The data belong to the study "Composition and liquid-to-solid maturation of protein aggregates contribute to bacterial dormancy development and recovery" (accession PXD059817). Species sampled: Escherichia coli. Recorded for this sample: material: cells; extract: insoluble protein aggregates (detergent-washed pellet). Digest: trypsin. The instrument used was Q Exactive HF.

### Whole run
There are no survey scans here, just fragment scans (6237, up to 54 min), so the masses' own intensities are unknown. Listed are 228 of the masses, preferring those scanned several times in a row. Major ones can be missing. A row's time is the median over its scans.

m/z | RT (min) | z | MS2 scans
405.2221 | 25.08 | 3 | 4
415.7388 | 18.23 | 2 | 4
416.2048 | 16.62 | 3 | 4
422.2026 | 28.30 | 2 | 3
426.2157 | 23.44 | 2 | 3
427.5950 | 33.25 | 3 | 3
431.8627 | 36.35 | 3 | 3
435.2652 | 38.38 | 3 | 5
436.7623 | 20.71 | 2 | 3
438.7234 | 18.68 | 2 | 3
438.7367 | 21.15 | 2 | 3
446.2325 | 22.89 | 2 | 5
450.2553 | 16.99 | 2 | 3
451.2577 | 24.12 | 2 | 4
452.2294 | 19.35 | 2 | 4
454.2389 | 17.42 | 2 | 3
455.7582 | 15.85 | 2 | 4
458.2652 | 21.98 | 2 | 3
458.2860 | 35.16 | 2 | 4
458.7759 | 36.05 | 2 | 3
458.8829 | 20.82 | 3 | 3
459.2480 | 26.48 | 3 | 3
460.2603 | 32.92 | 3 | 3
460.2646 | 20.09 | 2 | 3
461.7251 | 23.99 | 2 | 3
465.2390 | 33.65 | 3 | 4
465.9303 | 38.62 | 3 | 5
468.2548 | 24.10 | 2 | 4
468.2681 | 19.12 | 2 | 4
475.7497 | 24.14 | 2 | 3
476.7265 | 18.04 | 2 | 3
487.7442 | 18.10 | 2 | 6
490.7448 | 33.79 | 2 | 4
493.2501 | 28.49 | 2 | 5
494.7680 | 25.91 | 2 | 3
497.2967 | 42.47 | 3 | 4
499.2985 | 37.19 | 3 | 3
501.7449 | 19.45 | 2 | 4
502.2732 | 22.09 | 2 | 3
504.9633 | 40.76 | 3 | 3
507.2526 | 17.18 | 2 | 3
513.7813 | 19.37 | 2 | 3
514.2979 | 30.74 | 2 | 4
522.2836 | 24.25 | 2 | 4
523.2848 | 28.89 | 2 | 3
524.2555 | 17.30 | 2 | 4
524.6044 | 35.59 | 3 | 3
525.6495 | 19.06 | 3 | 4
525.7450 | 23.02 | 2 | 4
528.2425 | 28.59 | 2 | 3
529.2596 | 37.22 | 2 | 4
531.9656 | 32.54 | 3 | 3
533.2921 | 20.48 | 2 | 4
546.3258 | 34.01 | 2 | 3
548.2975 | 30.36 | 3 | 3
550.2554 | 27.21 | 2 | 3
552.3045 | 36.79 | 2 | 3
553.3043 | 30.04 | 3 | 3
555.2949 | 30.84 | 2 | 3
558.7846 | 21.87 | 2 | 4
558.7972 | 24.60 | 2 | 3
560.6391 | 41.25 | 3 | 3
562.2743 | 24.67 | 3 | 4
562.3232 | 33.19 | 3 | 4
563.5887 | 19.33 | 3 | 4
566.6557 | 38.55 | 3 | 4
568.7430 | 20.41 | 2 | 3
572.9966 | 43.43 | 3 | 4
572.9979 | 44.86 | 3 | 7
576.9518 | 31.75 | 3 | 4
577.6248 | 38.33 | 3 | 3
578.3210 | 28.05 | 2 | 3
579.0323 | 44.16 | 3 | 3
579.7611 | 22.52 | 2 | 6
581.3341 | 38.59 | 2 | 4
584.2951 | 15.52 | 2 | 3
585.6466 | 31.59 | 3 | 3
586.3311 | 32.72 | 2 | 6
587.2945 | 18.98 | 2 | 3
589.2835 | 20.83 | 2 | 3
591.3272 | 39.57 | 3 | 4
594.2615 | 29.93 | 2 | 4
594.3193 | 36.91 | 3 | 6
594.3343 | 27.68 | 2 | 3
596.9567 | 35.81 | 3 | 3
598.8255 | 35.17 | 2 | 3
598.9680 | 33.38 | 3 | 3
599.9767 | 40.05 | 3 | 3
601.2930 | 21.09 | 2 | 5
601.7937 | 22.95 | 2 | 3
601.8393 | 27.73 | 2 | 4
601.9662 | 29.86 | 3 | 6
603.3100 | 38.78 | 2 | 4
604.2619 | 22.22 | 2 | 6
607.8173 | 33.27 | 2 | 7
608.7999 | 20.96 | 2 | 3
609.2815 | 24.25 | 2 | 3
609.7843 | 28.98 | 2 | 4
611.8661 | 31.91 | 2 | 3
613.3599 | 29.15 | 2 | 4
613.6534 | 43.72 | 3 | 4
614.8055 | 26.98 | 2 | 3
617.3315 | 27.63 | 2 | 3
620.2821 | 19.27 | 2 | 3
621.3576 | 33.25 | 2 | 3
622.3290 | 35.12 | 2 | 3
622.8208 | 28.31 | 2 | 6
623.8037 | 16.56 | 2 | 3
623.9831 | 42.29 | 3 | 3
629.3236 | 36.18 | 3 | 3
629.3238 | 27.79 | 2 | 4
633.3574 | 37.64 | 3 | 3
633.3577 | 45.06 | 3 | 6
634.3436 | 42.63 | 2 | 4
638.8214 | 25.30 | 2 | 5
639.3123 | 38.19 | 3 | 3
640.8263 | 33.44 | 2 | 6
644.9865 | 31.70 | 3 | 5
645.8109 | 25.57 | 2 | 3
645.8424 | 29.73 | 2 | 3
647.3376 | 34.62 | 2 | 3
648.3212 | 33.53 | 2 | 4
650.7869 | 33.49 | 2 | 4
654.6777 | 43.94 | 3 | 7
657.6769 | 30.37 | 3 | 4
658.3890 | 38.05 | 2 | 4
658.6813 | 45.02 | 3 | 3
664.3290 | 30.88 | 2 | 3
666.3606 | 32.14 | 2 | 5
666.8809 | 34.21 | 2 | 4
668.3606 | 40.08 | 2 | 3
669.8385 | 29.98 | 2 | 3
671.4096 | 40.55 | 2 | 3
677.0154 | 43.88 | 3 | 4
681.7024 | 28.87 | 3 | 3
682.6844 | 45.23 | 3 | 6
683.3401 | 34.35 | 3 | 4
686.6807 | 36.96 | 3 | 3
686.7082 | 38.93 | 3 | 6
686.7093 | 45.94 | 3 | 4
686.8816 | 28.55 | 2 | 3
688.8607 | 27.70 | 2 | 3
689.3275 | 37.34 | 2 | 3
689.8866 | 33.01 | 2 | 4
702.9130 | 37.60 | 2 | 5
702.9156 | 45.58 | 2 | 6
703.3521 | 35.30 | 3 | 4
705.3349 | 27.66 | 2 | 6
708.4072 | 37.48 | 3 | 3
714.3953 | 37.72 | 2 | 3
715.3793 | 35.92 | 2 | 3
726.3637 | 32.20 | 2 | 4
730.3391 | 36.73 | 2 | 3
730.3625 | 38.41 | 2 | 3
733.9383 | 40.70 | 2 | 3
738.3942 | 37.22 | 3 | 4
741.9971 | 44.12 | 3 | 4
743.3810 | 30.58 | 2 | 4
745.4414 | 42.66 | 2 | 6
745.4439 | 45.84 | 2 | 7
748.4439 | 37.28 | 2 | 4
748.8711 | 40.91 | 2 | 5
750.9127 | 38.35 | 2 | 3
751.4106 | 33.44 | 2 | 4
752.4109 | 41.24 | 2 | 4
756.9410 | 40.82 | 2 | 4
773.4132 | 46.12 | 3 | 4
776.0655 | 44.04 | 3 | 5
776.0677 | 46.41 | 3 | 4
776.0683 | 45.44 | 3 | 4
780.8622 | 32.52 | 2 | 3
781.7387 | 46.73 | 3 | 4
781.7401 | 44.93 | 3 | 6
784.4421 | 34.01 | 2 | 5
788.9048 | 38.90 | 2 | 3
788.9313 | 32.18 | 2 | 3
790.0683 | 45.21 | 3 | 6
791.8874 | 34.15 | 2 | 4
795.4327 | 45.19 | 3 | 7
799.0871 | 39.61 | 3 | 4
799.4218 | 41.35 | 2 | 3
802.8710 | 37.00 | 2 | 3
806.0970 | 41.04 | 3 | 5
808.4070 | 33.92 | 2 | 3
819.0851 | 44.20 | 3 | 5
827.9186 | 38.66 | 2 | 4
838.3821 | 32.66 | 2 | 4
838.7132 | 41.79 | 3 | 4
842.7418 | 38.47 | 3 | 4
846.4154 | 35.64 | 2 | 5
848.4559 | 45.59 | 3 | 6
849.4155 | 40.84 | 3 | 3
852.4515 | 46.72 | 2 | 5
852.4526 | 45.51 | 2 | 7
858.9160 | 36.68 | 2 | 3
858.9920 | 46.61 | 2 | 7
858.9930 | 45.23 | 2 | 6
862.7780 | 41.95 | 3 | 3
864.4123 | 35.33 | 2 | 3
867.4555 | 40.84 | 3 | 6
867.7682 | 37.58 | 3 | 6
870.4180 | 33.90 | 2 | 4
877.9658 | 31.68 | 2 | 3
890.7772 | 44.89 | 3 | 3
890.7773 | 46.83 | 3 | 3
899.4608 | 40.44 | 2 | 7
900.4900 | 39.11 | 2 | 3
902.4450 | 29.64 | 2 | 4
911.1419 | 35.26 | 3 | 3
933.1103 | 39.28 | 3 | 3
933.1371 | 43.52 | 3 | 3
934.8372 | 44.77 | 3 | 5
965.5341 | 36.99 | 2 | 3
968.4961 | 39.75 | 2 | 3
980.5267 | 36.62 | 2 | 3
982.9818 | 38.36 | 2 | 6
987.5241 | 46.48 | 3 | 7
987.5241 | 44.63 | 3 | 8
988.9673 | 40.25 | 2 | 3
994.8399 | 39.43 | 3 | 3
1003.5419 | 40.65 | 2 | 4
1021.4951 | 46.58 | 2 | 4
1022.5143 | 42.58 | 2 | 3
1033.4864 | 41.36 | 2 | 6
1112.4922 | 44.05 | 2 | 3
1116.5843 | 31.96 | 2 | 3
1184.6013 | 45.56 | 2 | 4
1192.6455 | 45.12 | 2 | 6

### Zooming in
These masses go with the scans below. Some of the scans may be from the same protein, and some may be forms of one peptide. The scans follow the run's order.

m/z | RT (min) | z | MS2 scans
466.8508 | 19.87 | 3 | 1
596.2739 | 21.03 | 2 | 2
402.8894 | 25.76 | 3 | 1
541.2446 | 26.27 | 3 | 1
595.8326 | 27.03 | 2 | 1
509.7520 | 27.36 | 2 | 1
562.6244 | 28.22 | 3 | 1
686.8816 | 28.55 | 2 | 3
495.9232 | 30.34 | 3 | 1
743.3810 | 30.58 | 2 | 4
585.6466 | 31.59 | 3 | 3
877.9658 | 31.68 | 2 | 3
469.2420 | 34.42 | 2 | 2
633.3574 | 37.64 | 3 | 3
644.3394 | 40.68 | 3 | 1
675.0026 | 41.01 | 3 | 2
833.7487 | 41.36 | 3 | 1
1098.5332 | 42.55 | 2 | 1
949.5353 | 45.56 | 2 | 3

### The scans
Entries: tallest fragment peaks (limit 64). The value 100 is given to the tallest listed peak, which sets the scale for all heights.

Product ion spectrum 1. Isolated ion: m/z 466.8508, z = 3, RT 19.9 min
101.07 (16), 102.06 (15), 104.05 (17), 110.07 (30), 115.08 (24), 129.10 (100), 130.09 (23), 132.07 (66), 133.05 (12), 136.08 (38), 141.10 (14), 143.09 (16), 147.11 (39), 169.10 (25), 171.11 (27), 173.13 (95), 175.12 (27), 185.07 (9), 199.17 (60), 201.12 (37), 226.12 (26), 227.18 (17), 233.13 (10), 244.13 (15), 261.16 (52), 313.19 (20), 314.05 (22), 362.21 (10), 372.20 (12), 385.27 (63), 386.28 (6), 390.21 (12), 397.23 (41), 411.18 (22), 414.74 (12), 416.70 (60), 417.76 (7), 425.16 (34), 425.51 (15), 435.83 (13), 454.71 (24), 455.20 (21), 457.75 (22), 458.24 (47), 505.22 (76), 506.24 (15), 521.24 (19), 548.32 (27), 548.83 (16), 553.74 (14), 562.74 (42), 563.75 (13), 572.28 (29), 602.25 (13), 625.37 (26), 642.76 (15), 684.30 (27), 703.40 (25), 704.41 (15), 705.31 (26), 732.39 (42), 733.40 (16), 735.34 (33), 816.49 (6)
Peptide: NC(+57.02)DTSHYMENK (confident)
Interpreted peaks: y1+ = 147.11 | y2+ = 261.16 | y3+ = 390.21 | y4+ = 521.24 | y5+ = 684.30 | y6++ = 411.18 | y8++ = 505.22 | y9++ = 562.74 | y10++ = 642.76 | y1-H2O+ = 129.10 | y1-NH3+ = 130.09 | y2-NH3+ = 244.13 | y9-H2O++ = 553.74 | imm. E = 102.06 | imm. M = 104.05 | imm. H = 110.07 | imm. C(cam) = 133.05 | imm. Y = 136.08

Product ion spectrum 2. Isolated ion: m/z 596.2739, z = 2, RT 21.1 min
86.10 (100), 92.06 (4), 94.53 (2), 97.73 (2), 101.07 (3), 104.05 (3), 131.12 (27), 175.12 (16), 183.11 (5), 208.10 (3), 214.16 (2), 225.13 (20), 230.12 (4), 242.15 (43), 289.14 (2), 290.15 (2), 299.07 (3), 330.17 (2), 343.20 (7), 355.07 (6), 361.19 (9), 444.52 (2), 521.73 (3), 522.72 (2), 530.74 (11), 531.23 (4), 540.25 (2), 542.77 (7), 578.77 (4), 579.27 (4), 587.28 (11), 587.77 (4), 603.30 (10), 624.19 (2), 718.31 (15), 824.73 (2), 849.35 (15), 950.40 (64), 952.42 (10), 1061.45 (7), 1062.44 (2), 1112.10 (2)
Peptide: IQTMDNQADR (confident)
Interpreted peaks: y1+ = 175.12 | y2+ = 290.15 | y3+ = 361.19 | y5+ = 603.30 | y6+ = 718.31 | y7+ = 849.35 | y8+ = 950.40 | b2+ = 242.15 | b3+ = 343.20 | y9-NH3+ = 1061.45 | y9-H2O++ = 530.74 | y9-NH3++ = 531.23 | b2-NH3+ = 225.13 | a2+ = 214.16 | parent-H2O++ = 587.28 | parent-NH3++ = 587.77 | internal QT = 230.12 | imm. L/I = 86.10 | imm. Q = 101.07 | imm. M = 104.05

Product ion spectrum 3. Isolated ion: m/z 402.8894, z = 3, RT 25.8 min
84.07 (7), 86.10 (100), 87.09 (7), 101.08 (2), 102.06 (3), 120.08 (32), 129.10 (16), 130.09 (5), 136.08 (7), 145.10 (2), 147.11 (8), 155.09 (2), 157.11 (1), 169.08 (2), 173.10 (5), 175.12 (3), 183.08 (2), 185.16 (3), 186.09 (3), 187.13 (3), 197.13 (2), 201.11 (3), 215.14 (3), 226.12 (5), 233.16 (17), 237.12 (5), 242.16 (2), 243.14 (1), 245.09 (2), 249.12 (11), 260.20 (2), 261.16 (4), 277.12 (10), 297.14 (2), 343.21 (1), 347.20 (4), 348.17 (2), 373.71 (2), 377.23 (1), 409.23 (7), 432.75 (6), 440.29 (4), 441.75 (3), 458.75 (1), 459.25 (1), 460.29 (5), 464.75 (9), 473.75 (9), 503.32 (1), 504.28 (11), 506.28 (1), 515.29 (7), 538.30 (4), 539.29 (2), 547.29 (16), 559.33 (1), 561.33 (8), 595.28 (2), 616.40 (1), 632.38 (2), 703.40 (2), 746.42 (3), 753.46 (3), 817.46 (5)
Peptide: IFEANKPM(+15.99)LK (confident)
Interpreted peaks: y1+ = 147.11 | y2+ = 260.20 | y4+ = 504.28 | y5+ = 632.38 | y6+ = 746.42 | y6++ = 373.71 | y7+ = 817.46 | y7++ = 409.23 | y8++ = 473.75 | y9++ = 547.29 | b2+ = 261.16 | y1-NH3+ = 130.09 | y4-CH4SO+ = 440.29 | y7-CH4SO+ = 753.46 | y8-CH4SO++ = 441.75 | y8-H2O++ = 464.75 | y9-CH4SO++ = 515.29 | a2+ = 233.16 | internal NK = 243.14 | internal FE-CO = 249.12 | internal FE = 277.12 | imm. L/I = 86.10 | imm. E = 102.06 | imm. F = 120.08

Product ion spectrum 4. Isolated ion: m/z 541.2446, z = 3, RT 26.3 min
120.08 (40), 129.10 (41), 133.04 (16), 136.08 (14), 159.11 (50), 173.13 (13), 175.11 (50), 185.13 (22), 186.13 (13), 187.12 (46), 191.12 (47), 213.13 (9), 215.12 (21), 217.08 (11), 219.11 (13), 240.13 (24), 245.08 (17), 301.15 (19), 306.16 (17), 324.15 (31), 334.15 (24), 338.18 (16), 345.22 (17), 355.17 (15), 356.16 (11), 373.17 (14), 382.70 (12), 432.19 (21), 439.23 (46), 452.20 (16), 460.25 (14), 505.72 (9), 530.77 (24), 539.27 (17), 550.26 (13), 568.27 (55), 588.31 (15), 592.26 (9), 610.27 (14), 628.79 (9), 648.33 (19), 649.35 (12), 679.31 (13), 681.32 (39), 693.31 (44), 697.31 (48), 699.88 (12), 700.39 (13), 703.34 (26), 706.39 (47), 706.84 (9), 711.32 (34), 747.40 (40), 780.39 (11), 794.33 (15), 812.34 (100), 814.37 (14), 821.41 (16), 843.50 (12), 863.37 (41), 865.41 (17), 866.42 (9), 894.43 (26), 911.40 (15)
Peptide: WHQSATVDEETYR (confident)
Interpreted peaks: y2+ = 338.18 | y3+ = 439.23 | y4+ = 568.27 | y5+ = 697.31 | y6+ = 812.34 | y7+ = 911.40 | b2+ = 324.15 | b3+ = 452.20 | b5+ = 610.27 | b6+ = 711.32 | y4-H2O+ = 550.26 | y5-H2O+ = 679.31 | y6-H2O+ = 794.33 | b6-H2O+ = 693.31 | imm. Y = 136.08

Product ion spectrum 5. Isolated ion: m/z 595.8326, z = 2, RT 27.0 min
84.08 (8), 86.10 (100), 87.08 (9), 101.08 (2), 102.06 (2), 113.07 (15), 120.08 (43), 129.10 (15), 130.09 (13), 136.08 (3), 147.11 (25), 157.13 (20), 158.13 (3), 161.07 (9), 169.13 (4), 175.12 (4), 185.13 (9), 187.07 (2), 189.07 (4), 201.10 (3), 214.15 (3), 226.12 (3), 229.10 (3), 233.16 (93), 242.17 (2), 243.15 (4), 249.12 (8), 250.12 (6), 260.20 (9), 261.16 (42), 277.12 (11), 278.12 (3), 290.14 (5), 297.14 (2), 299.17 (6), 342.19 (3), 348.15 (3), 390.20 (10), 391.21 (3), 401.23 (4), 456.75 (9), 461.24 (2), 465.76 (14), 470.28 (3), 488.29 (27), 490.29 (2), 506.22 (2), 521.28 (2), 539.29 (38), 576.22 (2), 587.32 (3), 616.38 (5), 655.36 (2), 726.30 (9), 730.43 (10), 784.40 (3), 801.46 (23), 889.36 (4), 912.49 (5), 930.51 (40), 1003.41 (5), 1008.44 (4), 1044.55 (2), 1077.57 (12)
Against scan 3, the neutral mass is about 16.00 Da lighter. The peaks in common include that scan's b2+, y1+ and y2+. Moved by the same mass, divided by the ion's charge: scan 3's y4+ to 488.29, y5+ to 616.38, y6+ to 730.43, y7+ to 801.46, y7++ to 401.23.
Peptide: IFEANKPMLK (confident)
Interpreted peaks: y1+ = 147.11 | y2+ = 260.20 | y4+ = 488.29 | y5+ = 616.38 | y6+ = 730.43 | y7+ = 801.46 | y7++ = 401.23 | y8+ = 930.51 | y8++ = 465.76 | y9+ = 1077.57 | y9++ = 539.29 | b2+ = 261.16 | b3+ = 390.20 | b4+ = 461.24 | b9+ = 1044.55 | y1-H2O+ = 129.10 | y1-NH3+ = 130.09 | y4-H2O+ = 470.28 | y8-H2O+ = 912.49 | y8-H2O++ = 456.75 | a2+ = 233.16 | parent-NH3++ = 587.32 | internal PM = 229.10 | internal NK = 243.15 | internal FE-CO = 249.12 | internal FE = 277.12 | internal PML = 342.19 | internal FEA = 348.15 | imm. L/I = 86.10 | imm. E = 102.06 | imm. F = 120.08

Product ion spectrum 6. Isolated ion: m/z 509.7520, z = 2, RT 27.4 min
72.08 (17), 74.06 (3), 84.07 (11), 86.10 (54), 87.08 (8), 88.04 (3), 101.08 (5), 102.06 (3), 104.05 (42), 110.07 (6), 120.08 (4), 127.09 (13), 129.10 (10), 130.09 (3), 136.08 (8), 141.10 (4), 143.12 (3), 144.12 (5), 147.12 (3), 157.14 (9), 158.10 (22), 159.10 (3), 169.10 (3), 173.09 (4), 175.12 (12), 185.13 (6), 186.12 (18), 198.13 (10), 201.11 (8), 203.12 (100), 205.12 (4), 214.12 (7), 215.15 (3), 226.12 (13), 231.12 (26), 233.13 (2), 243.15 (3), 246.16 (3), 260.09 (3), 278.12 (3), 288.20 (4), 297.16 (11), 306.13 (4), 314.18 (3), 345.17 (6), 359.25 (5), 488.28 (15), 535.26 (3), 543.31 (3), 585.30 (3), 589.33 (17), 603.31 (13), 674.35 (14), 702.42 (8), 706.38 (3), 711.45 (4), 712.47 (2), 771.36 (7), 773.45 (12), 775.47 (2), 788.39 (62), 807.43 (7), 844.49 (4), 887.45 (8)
Peptide: MVNADELAR (confident)
Interpreted peaks: y1+ = 175.12 | y2+ = 246.16 | y3+ = 359.25 | y4+ = 488.28 | y5+ = 603.31 | y6+ = 674.35 | y7+ = 788.39 | y8+ = 887.45 | b2+ = 231.12 | b3+ = 345.17 | y5-H2O+ = 585.30 | y7-NH3+ = 771.36 | a2+ = 203.12 | imm. V = 72.08 | imm. L/I = 86.10 | imm. E = 102.06 | imm. M = 104.05

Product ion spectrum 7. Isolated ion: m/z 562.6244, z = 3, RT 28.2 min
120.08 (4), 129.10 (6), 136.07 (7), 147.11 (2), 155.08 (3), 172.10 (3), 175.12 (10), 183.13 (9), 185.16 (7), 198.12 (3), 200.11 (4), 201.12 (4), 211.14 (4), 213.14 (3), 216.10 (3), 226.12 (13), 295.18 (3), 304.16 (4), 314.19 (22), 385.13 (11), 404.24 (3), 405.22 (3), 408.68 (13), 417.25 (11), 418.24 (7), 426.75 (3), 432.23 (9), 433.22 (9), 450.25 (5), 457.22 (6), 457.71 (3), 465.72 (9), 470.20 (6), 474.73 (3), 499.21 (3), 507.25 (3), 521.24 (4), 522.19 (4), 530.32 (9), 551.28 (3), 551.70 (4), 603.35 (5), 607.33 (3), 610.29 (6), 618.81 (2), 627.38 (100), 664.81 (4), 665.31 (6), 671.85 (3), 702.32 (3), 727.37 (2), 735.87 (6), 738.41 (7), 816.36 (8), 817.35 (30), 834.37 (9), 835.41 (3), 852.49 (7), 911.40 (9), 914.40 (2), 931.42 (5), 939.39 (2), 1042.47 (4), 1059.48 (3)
Peptide: QAIHPGDDPQPLIER (confident)
Interpreted peaks: y1+ = 175.12 | y2+ = 304.16 | y3+ = 417.25 | y4+ = 530.32 | y5+ = 627.38 | y5++ = 314.19 | y7+ = 852.49 | y7++ = 426.75 | y11++ = 618.81 | b4+ = 450.25 | b8+ = 834.37 | b9+ = 931.42 | b10+ = 1059.48 | y6-NH3+ = 738.41 | y7-NH3++ = 418.24 | y11-NH3++ = 610.29 | b3-H2O+ = 295.18 | b4-H2O+ = 432.23 | b4-NH3+ = 433.22 | b7-NH3+ = 702.32 | b8-H2O+ = 816.36 | b8-NH3+ = 817.35 | b8-H2O++ = 408.68 | b9-NH3+ = 914.40 | b9-NH3++ = 457.71 | b10-NH3+ = 1042.47 | b10-H2O++ = 521.24 | internal PG = 155.08 | internal PQ-CO = 198.12 | internal PL = 211.14 | internal PQ = 226.12 | internal PGDD = 385.13 | internal IHPG = 405.22

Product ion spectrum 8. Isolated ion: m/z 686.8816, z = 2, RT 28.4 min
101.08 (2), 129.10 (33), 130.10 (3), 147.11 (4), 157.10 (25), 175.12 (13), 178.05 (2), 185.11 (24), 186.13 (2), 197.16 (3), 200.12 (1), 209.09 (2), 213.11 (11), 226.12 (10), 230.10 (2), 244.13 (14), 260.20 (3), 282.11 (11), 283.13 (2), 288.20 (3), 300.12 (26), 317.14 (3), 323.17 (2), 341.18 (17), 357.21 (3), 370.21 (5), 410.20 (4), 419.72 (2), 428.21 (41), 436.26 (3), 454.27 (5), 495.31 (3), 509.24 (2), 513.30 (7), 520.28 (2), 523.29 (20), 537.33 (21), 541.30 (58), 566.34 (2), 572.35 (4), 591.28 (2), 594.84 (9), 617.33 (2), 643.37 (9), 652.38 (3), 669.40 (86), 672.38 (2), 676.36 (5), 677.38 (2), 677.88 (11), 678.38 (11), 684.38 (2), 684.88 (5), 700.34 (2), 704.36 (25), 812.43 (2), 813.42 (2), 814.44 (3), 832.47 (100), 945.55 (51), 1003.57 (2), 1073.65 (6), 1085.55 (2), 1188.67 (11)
Peptide: SPDKIYPGQVLR (confident)
Interpreted peaks: y1+ = 175.12 | y2+ = 288.20 | y5+ = 572.35 | y6+ = 669.40 | y7+ = 832.47 | y8+ = 945.55 | y9+ = 1073.65 | y9++ = 537.33 | y10+ = 1188.67 | y10++ = 594.84 | y11++ = 643.37 | b3+ = 300.12 | b4+ = 428.21 | b5+ = 541.30 | b6+ = 704.36 | b10+ = 1085.55 | y6-NH3+ = 652.38 | b3-H2O+ = 282.11 | b4-H2O+ = 410.20 | b5-H2O+ = 523.29 | a2+ = 157.10 | a5+ = 513.30 | a6+ = 676.36 | parent-H2O++ = 677.88 | internal DK = 244.13 | internal PDK = 341.18 | internal DKI = 357.21 | internal PDKI = 454.27 | internal DKIY = 520.28 | parent-H2O++ 13C = 678.38

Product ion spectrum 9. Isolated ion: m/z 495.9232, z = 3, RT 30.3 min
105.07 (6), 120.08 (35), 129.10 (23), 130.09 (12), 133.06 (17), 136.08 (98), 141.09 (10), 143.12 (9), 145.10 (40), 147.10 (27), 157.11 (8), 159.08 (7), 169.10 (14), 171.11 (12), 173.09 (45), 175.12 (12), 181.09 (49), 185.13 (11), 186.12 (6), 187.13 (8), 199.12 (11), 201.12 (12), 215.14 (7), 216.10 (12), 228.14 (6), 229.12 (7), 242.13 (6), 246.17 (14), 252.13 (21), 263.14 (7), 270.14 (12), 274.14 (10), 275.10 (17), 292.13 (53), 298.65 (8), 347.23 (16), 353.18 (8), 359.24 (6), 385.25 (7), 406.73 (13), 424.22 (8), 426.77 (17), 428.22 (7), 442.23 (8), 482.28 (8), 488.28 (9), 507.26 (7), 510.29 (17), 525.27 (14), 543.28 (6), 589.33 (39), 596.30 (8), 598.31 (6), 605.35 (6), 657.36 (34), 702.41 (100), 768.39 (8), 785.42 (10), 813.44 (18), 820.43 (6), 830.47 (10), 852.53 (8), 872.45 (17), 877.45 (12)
Peptide: TATPATASQFYTVK (confident)
Interpreted peaks: y3+ = 347.23 | y4+ = 510.29 | y5+ = 657.36 | y6+ = 785.42 | y7+ = 872.45 | b3+ = 274.14 | b5+ = 442.23 | b6+ = 543.28 | y1-NH3+ = 130.09 | y6-NH3+ = 768.39 | y7-NH3++ = 428.22 | b4-H2O+ = 353.18 | b5-H2O+ = 424.22 | b6-H2O+ = 525.27 | b7-H2O+ = 596.30 | a2+ = 145.10 | internal ATP-H2O = 252.13 | internal ATP = 270.14 | imm. F = 120.08 | imm. Y = 136.08

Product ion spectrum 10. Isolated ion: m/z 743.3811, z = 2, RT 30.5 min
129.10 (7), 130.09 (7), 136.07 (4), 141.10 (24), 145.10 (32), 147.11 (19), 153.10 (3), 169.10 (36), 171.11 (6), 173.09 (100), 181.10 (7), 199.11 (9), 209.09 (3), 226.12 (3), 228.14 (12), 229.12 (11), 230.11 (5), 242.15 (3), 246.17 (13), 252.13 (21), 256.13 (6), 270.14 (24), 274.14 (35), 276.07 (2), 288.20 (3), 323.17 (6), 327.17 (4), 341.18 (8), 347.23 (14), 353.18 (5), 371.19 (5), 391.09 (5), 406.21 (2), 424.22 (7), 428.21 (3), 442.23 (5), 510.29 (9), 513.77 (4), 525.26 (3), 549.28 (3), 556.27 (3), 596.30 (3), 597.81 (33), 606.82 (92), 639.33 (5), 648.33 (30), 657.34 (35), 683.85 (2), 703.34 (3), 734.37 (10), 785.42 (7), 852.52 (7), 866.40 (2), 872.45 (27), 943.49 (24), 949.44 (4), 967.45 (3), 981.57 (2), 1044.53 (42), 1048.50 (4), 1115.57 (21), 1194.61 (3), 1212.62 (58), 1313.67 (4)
Same neutral mass as scan 9, at another charge and at about the same time. Recurring here: scan 9's b3+, b5+, y3+, y4+, y6+ and y7+.
Peptide: TATPATASQFYTVK (confident)
Interpreted peaks: y1+ = 147.11 | y3+ = 347.23 | y4+ = 510.29 | y6+ = 785.42 | y7+ = 872.45 | y8+ = 943.49 | y9+ = 1044.53 | y10+ = 1115.57 | y11+ = 1212.62 | y11++ = 606.82 | y12+ = 1313.67 | y12++ = 657.34 | b2+ = 173.09 | b3+ = 274.14 | b4+ = 371.19 | b5+ = 442.23 | y1-H2O+ = 129.10 | y1-NH3+ = 130.09 | y7-NH3++ = 428.21 | y9-H2O++ = 513.77 | y10-H2O++ = 549.28 | y11-H2O+ = 1194.61 | y11-H2O++ = 597.81 | y12-H2O++ = 648.33 | y13-H2O++ = 683.85 | b3-H2O+ = 256.13 | b4-H2O+ = 353.18 | b5-H2O+ = 424.22 | b6-H2O+ = 525.26 | b7-H2O+ = 596.30 | a2+ = 145.10 | parent-H2O++ = 734.37 | internal PA-CO = 141.10 | internal PA = 169.10 | internal ATP-H2O = 252.13 | internal ATP = 270.14 | internal ATPA = 341.18 | internal PATASQ = 556.27 | imm. Y = 136.07

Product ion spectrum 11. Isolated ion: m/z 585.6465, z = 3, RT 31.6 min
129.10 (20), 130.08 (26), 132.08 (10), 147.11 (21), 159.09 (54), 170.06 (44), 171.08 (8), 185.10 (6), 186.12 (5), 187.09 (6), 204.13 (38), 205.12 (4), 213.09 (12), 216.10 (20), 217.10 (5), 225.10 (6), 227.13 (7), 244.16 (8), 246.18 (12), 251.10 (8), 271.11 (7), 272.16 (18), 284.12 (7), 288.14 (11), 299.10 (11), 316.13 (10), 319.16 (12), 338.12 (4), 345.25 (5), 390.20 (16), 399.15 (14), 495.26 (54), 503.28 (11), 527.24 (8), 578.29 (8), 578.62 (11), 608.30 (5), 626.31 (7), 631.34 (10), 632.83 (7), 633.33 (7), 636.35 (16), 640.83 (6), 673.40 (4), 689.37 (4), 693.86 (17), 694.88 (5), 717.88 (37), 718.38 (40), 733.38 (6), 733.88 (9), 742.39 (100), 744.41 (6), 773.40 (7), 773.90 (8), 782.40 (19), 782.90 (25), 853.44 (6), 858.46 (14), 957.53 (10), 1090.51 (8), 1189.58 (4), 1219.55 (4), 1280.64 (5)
Peptide: TGIPDADKVNIQIADGK (confident)
Interpreted peaks: y1+ = 147.11 | y2+ = 204.13 | y3+ = 319.16 | y4+ = 390.20 | y5+ = 503.28 | y6+ = 631.34 | y8+ = 858.46 | y9+ = 957.53 | y12++ = 636.35 | y13++ = 693.86 | y14++ = 742.39 | y14+++ = 495.26 | y1-H2O+ = 129.10 | y14-H2O++ = 733.38 | y14-NH3++ = 733.88 | internal PDA = 284.12 | internal PDAD = 399.15 | internal PDADK = 527.24 | internal PDADKV = 626.31

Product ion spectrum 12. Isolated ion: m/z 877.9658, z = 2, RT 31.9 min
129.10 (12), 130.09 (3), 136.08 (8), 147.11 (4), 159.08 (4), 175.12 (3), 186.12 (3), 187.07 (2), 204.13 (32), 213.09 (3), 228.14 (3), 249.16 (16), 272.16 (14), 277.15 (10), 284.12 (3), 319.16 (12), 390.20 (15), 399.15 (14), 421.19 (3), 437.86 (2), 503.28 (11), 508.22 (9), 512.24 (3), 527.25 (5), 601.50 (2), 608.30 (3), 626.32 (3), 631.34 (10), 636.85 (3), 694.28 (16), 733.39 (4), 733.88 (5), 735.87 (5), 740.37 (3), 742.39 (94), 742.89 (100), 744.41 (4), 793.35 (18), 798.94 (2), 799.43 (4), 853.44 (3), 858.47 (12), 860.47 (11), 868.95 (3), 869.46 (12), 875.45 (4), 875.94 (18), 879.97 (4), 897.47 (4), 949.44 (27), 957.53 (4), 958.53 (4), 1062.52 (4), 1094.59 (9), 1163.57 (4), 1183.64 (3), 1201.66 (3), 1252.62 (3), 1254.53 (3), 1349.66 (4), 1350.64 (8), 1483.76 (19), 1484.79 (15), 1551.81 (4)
Same neutral mass as scan 11, in a different charge state and at about the same time. Shared peaks include that scan's y2+, y3+, y4+, y5+, y6+, y8+, y9+ and y14++.
Peptide: TGIPDADKVNIQIADGK (confident)
Interpreted peaks: y1+ = 147.11 | y2+ = 204.13 | y3+ = 319.16 | y4+ = 390.20 | y5+ = 503.28 | y6+ = 631.34 | y8+ = 858.47 | y9+ = 957.53 | y14+ = 1483.76 | y14++ = 742.39 | y15++ = 798.94 | b2+ = 159.08 | b3+ = 272.16 | b9+ = 897.47 | b15+ = 1551.81 | y1-H2O+ = 129.10 | y1-NH3+ = 130.09 | y2-H2O+ = 186.12 | y11-NH3+ = 1183.64 | y14-H2O++ = 733.39 | y14-NH3++ = 733.88 | parent-H2O++ = 868.95 | parent-NH3++ = 869.46 | internal DA = 187.07 | internal PD = 213.09 | internal NI = 228.14 | internal PDA = 284.12 | internal PDAD = 399.15 | internal PDADK = 527.25 | y14++ 13C = 742.89 | y9+ 13C = 958.53

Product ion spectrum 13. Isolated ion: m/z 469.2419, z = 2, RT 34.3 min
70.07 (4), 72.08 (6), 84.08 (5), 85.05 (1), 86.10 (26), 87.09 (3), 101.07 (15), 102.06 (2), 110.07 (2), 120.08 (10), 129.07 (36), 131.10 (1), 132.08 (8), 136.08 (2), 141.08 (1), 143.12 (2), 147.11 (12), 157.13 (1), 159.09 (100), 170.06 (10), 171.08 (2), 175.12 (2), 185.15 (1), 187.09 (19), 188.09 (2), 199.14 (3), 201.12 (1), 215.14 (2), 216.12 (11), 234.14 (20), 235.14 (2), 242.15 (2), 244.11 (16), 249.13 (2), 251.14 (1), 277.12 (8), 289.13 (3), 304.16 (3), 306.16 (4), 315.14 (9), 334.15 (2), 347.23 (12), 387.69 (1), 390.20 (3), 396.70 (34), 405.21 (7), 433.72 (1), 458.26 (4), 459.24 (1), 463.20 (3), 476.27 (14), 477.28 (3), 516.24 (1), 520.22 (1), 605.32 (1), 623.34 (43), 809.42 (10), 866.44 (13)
Peptide: AGWFELSK (confident)
Interpreted peaks: y1+ = 147.11 | y2+ = 234.14 | y3+ = 347.23 | y4+ = 476.27 | y5+ = 623.34 | y6+ = 809.42 | y6++ = 405.21 | y7+ = 866.44 | y7++ = 433.72 | b3+ = 315.14 | y4-H2O+ = 458.26 | y4-NH3+ = 459.24 | y6-NH3++ = 396.70 | internal LS = 201.12 | internal GW = 244.11 | internal FE = 277.12 | internal WF-CO = 306.16 | internal WF = 334.15 | internal FEL = 390.20 | internal WFE = 463.20 | imm. L/I = 86.10 | imm. F = 120.08 | imm. W = 159.09

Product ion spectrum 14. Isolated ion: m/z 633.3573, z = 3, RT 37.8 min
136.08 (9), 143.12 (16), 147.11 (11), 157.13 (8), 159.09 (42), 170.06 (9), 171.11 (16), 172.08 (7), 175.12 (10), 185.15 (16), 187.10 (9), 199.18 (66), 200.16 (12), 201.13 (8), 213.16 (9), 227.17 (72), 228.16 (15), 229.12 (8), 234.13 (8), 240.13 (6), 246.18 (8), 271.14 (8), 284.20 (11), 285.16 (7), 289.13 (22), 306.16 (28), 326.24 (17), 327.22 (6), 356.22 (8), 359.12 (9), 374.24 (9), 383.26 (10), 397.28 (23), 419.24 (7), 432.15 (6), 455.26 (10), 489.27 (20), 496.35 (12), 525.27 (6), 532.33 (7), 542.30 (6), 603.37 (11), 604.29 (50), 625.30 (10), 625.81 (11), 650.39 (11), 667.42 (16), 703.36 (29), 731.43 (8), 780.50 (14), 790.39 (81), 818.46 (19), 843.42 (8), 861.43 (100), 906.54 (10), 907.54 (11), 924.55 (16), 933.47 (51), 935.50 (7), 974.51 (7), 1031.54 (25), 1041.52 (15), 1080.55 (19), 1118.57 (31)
Peptide: ILVAVGNISGIASVDDQVK (confident)
Interpreted peaks: y1+ = 147.11 | y3+ = 374.24 | y4+ = 489.27 | y5+ = 604.29 | y6+ = 703.36 | y7+ = 790.39 | y8+ = 861.43 | y9+ = 974.51 | y10+ = 1031.54 | y11+ = 1118.57 | b2+ = 227.17 | b3+ = 326.24 | b4+ = 397.28 | b5+ = 496.35 | b7+ = 667.42 | b8+ = 780.50 | b10+ = 924.55 | y8-H2O+ = 843.42 | b7-NH3+ = 650.39 | b10-H2O+ = 906.54 | a2+ = 199.18 | internal VA-CO = 143.12 | internal VA = 171.11 | internal LV = 213.16 | internal VGN = 271.14 | internal LVA = 284.20 | internal DDQ = 359.12

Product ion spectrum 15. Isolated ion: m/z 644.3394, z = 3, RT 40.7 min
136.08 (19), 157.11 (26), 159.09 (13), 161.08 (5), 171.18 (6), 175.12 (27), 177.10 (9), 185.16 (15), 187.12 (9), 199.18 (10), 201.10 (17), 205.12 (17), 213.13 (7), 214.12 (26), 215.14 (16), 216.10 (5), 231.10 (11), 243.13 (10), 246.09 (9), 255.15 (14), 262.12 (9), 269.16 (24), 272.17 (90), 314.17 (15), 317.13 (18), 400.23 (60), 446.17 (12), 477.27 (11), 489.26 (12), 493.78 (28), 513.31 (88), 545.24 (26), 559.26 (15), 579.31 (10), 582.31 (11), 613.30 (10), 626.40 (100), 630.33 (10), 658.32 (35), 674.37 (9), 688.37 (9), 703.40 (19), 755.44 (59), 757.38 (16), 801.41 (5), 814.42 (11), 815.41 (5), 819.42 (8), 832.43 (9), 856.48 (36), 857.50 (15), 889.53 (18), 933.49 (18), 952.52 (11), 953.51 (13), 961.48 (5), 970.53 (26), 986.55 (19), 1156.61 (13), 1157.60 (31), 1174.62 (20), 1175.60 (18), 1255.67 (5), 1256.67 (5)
Peptide: VGGMAEIVGFNTELLQPR (confident)
Interpreted peaks: y1+ = 175.12 | y2+ = 272.17 | y3+ = 400.23 | y4+ = 513.31 | y5+ = 626.40 | y6+ = 755.44 | y7+ = 856.48 | y8+ = 970.53 | y10+ = 1174.62 | b3+ = 214.12 | b6+ = 545.24 | b7+ = 658.32 | b8+ = 757.38 | b9+ = 814.42 | b10+ = 961.48 | y2-NH3+ = 255.15 | y8-H2O+ = 952.52 | y8-NH3+ = 953.51 | y10-H2O+ = 1156.61 | y10-NH3+ = 1157.60 | y10-NH3++ = 579.31 | y11-H2O+ = 1255.67 | y11-NH3+ = 1256.67 | a7+ = 630.33 | a10+ = 933.49 | internal EI-CO = 215.14 | internal NT = 216.10 | internal TE = 231.10 | internal EI = 243.13 | internal GGM = 246.09 | internal FN = 262.12 | internal AEI = 314.17

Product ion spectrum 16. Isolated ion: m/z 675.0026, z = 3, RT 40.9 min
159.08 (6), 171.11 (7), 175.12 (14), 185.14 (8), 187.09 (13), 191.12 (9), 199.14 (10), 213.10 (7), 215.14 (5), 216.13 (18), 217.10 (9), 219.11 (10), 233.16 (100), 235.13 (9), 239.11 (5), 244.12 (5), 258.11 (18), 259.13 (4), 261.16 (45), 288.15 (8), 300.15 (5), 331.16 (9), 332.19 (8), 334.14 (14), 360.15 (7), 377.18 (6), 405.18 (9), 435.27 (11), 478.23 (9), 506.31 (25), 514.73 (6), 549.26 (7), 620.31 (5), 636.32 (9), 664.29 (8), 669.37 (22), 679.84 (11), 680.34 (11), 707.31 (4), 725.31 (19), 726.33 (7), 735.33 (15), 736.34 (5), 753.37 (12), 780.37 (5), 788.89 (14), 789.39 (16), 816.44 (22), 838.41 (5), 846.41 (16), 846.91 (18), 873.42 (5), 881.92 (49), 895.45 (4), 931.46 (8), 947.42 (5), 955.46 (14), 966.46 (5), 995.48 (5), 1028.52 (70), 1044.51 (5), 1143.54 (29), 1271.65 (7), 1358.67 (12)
Peptide: LFADAFSKDPDFYAFIR (confident)
Interpreted peaks: y1+ = 175.12 | y3+ = 435.27 | y4+ = 506.31 | y5+ = 669.37 | y6+ = 816.44 | y7+ = 931.46 | y8+ = 1028.52 | y9+ = 1143.54 | y10+ = 1271.65 | y10++ = 636.32 | y11+ = 1358.67 | y11++ = 679.84 | y12++ = 753.37 | y13++ = 788.89 | y14++ = 846.41 | y15++ = 881.92 | y16++ = 955.46 | b2+ = 261.16 | b3+ = 332.19 | b9+ = 995.48 | y15-NH3++ = 873.42 | a2+ = 233.16 | internal SKD = 331.16 | internal FAD = 334.14 | internal PDF = 360.15 | internal FADA = 405.18 | internal FSKD = 478.23 | y11++ 13C = 680.34 | y13++ 13C = 789.39 | y14++ 13C = 846.91

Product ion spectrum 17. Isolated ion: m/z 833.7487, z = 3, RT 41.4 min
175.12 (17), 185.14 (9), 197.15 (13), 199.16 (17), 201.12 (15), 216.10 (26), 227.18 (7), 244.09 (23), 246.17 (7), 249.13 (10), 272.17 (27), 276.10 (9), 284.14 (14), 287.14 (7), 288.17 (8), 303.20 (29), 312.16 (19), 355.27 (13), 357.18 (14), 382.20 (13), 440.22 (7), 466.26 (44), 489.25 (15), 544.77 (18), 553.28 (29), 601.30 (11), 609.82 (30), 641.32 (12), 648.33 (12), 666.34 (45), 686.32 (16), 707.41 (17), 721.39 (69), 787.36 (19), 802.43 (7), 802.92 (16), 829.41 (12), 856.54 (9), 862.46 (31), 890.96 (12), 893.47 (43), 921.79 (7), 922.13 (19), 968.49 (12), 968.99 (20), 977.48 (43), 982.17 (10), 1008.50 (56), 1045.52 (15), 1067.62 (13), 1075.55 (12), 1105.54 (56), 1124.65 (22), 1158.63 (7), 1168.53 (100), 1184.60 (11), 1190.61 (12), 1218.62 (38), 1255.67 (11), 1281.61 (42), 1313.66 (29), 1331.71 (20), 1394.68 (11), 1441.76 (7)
Peptide: FRFNTPVDQLLC(+57.02)DGEQIYGVK (confident)
Interpreted peaks: y3+ = 303.20 | y4+ = 466.26 | y6+ = 707.41 | y8+ = 893.47 | y9+ = 1008.50 | y10+ = 1168.53 | y11+ = 1281.61 | y11++ = 641.32 | y12+ = 1394.68 | b5+ = 666.34 | b6++ = 382.20 | b7+ = 862.46 | b8+ = 977.48 | b8++ = 489.25 | b9+ = 1105.54 | b9++ = 553.28 | b10+ = 1218.62 | b10++ = 609.82 | b11+ = 1331.71 | b5-H2O+ = 648.33 | b9-NH3++ = 544.77 | b10-NH3++ = 601.30 | internal NT = 216.10 | internal LL = 227.18 | internal DQ = 244.09 | internal PVD = 312.16 | internal DQL = 357.18 | internal PVDQ = 440.22

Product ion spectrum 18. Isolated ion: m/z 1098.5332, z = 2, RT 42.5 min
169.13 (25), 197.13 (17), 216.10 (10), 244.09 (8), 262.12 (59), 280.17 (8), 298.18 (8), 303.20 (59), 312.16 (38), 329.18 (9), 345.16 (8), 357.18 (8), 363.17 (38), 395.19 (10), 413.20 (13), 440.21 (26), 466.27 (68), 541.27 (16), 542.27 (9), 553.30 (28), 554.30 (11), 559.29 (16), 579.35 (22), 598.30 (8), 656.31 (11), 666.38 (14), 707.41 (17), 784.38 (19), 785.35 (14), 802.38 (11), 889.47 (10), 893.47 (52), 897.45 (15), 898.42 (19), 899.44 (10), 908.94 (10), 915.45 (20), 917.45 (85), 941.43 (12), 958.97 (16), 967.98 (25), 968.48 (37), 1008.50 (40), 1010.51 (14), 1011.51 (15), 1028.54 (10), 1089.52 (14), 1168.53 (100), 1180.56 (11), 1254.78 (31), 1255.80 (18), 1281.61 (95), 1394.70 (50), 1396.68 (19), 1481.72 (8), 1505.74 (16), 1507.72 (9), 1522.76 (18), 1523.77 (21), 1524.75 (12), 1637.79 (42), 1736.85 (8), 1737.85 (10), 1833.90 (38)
Compared with scan 17, this peptide measures about 303.17 Da lighter. The peaks in common include that scan's y3+, y4+, y6+, y8+, y9+, y10+, y11+ and y12+. Moved by the same mass: that scan's b5+ to 363.17 (b3+ here), b7+ to 559.29 (b5+ here), b9+ to 802.38 (b7+ here), b10+ to 915.45 (b8+ here), b11+ to 1028.54 (b9+ here).
Peptide: FNTPVDQLLC(+57.02)DGEQIYGVK (confident)
Interpreted peaks: y3+ = 303.20 | y4+ = 466.27 | y5+ = 579.35 | y6+ = 707.41 | y8+ = 893.47 | y9+ = 1008.50 | y10+ = 1168.53 | y11+ = 1281.61 | y12+ = 1394.70 | y13+ = 1522.76 | y14+ = 1637.79 | y15+ = 1736.85 | y16+ = 1833.90 | y16++ = 917.45 | y17++ = 967.98 | b2+ = 262.12 | b3+ = 363.17 | b5+ = 559.29 | b7+ = 802.38 | b8+ = 915.45 | b9+ = 1028.54 | y13-NH3+ = 1505.74 | y16-NH3++ = 908.94 | y17-H2O++ = 958.97 | b3-H2O+ = 345.16 | b5-H2O+ = 541.27 | b6-H2O+ = 656.31 | b7-NH3+ = 785.35 | b8-H2O+ = 897.45 | b8-NH3+ = 898.42 | b9-NH3+ = 1011.51 | parent-H2O++ = 1089.52 | internal PV = 197.13 | internal NT = 216.10 | internal DQ = 244.09 | internal TPV-H2O = 280.17 | internal TPV = 298.18 | internal PVD = 312.16 | internal DQL = 357.18 | internal TPVD = 413.20 | internal PVDQ = 440.21 | internal PVDQL = 553.30 | internal PVDQLL = 666.38 | y17++ 13C = 968.48 | y13+ 13C = 1523.77 | y15+ 13C = 1737.85

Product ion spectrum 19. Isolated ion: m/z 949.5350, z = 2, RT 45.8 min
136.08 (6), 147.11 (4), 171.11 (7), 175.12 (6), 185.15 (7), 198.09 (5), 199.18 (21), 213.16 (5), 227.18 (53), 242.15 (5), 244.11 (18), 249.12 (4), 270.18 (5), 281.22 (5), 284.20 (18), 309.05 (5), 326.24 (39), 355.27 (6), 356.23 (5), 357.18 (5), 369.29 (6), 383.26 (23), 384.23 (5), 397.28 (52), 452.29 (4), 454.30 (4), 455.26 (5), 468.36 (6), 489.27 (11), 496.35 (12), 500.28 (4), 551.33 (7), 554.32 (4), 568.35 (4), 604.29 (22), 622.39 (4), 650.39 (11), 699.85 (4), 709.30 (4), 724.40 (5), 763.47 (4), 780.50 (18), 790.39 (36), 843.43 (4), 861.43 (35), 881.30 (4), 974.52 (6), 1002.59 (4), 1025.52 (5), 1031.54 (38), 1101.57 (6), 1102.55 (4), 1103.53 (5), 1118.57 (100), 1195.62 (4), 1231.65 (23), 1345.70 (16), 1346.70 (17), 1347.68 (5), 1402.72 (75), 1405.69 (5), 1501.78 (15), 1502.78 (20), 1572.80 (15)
Same neutral mass as scan 14, in a different charge state, but 8 min later. The peaks in common include that scan's y1+, y4+, y5+, y7+, y8+, y9+, y10+ and y11+.
Peptide: ILVAVGNISGIASVDDQVK (confident)
Interpreted peaks: y1+ = 147.11 | y4+ = 489.27 | y5+ = 604.29 | y7+ = 790.39 | y8+ = 861.43 | y9+ = 974.52 | y10+ = 1031.54 | y11+ = 1118.57 | y12+ = 1231.65 | y13+ = 1345.70 | y14+ = 1402.72 | y15+ = 1501.78 | b2+ = 227.18 | b3+ = 326.24 | b4+ = 397.28 | b5+ = 496.35 | b8+ = 780.50 | y3-H2O+ = 356.23 | y8-H2O+ = 843.43 | b7-NH3+ = 650.39 | b8-NH3+ = 763.47 | a2+ = 199.18 | a4+ = 369.29 | internal VA = 171.11 | internal LV = 213.16 | internal GIA = 242.15 | internal VAV = 270.18 | internal LVA = 284.20 | internal LVAV = 383.26 | y13+ 13C = 1346.70 | y15+ 13C = 1502.78

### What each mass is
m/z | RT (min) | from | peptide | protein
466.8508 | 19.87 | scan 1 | NC(+57.02)DTSHYMENK | dadA
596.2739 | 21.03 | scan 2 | IQTMDNQADR | hflC
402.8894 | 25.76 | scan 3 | IFEANKPM(+15.99)LK | kbp
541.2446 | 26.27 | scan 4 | WHQSATVDEETYR | ydcJ
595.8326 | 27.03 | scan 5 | IFEANKPMLK | kbp
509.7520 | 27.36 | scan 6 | MVNADELAR | ydcJ
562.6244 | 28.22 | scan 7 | QAIHPGDDPQPLIER | ydcJ
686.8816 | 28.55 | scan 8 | SPDKIYPGQVLR | kbp
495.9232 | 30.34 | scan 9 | TATPATASQFYTVK | kbp
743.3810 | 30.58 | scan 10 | TATPATASQFYTVK | kbp
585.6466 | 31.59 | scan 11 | TGIPDADKVNIQIADGK | kbp
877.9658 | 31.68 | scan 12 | TGIPDADKVNIQIADGK | kbp
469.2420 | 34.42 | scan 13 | AGWFELSK | yegP
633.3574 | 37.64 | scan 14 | ILVAVGNISGIASVDDQVK | kbp
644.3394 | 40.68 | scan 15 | VGGMAEIVGFNTELLQPR | dadA
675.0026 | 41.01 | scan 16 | LFADAFSKDPDFYAFIR | hflC
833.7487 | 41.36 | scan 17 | FRFNTPVDQLLC(+57.02)DGEQIYGVK | dadA
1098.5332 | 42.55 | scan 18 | FNTPVDQLLC(+57.02)DGEQIYGVK | dadA
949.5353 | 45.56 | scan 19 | ILVAVGNISGIASVDDQVK | kbp

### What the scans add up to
- Scans 1, 15, 17 and 18: 4 peptides of D-amino acid dehydrogenase (dadA, P0A6J7). These scans cover residues 95-105, 218-238 and 310-327 of its 432 residues.
- Scans 2 and 16: 2 peptides of Modulator of FtsH protease HflC (hflC, P0ABC5). These scans cover residues 69-78 and 282-298 of its 334 residues.
- Scans 3, 5, 8, 9, 10, 11, 12, 14 and 19: 5 peptides of Potassium binding protein Kbp (kbp, P0ADE6). These scans cover residues 38-54, 70-102 and 124-145 of its 149 residues.
- Scans 4, 6 and 7: 3 peptides of 2-oxoadipate dioxygenase/decarboxylase (ydcJ, P76097). These scans cover residues 54-62, 190-202 and 361-375 of its 447 residues.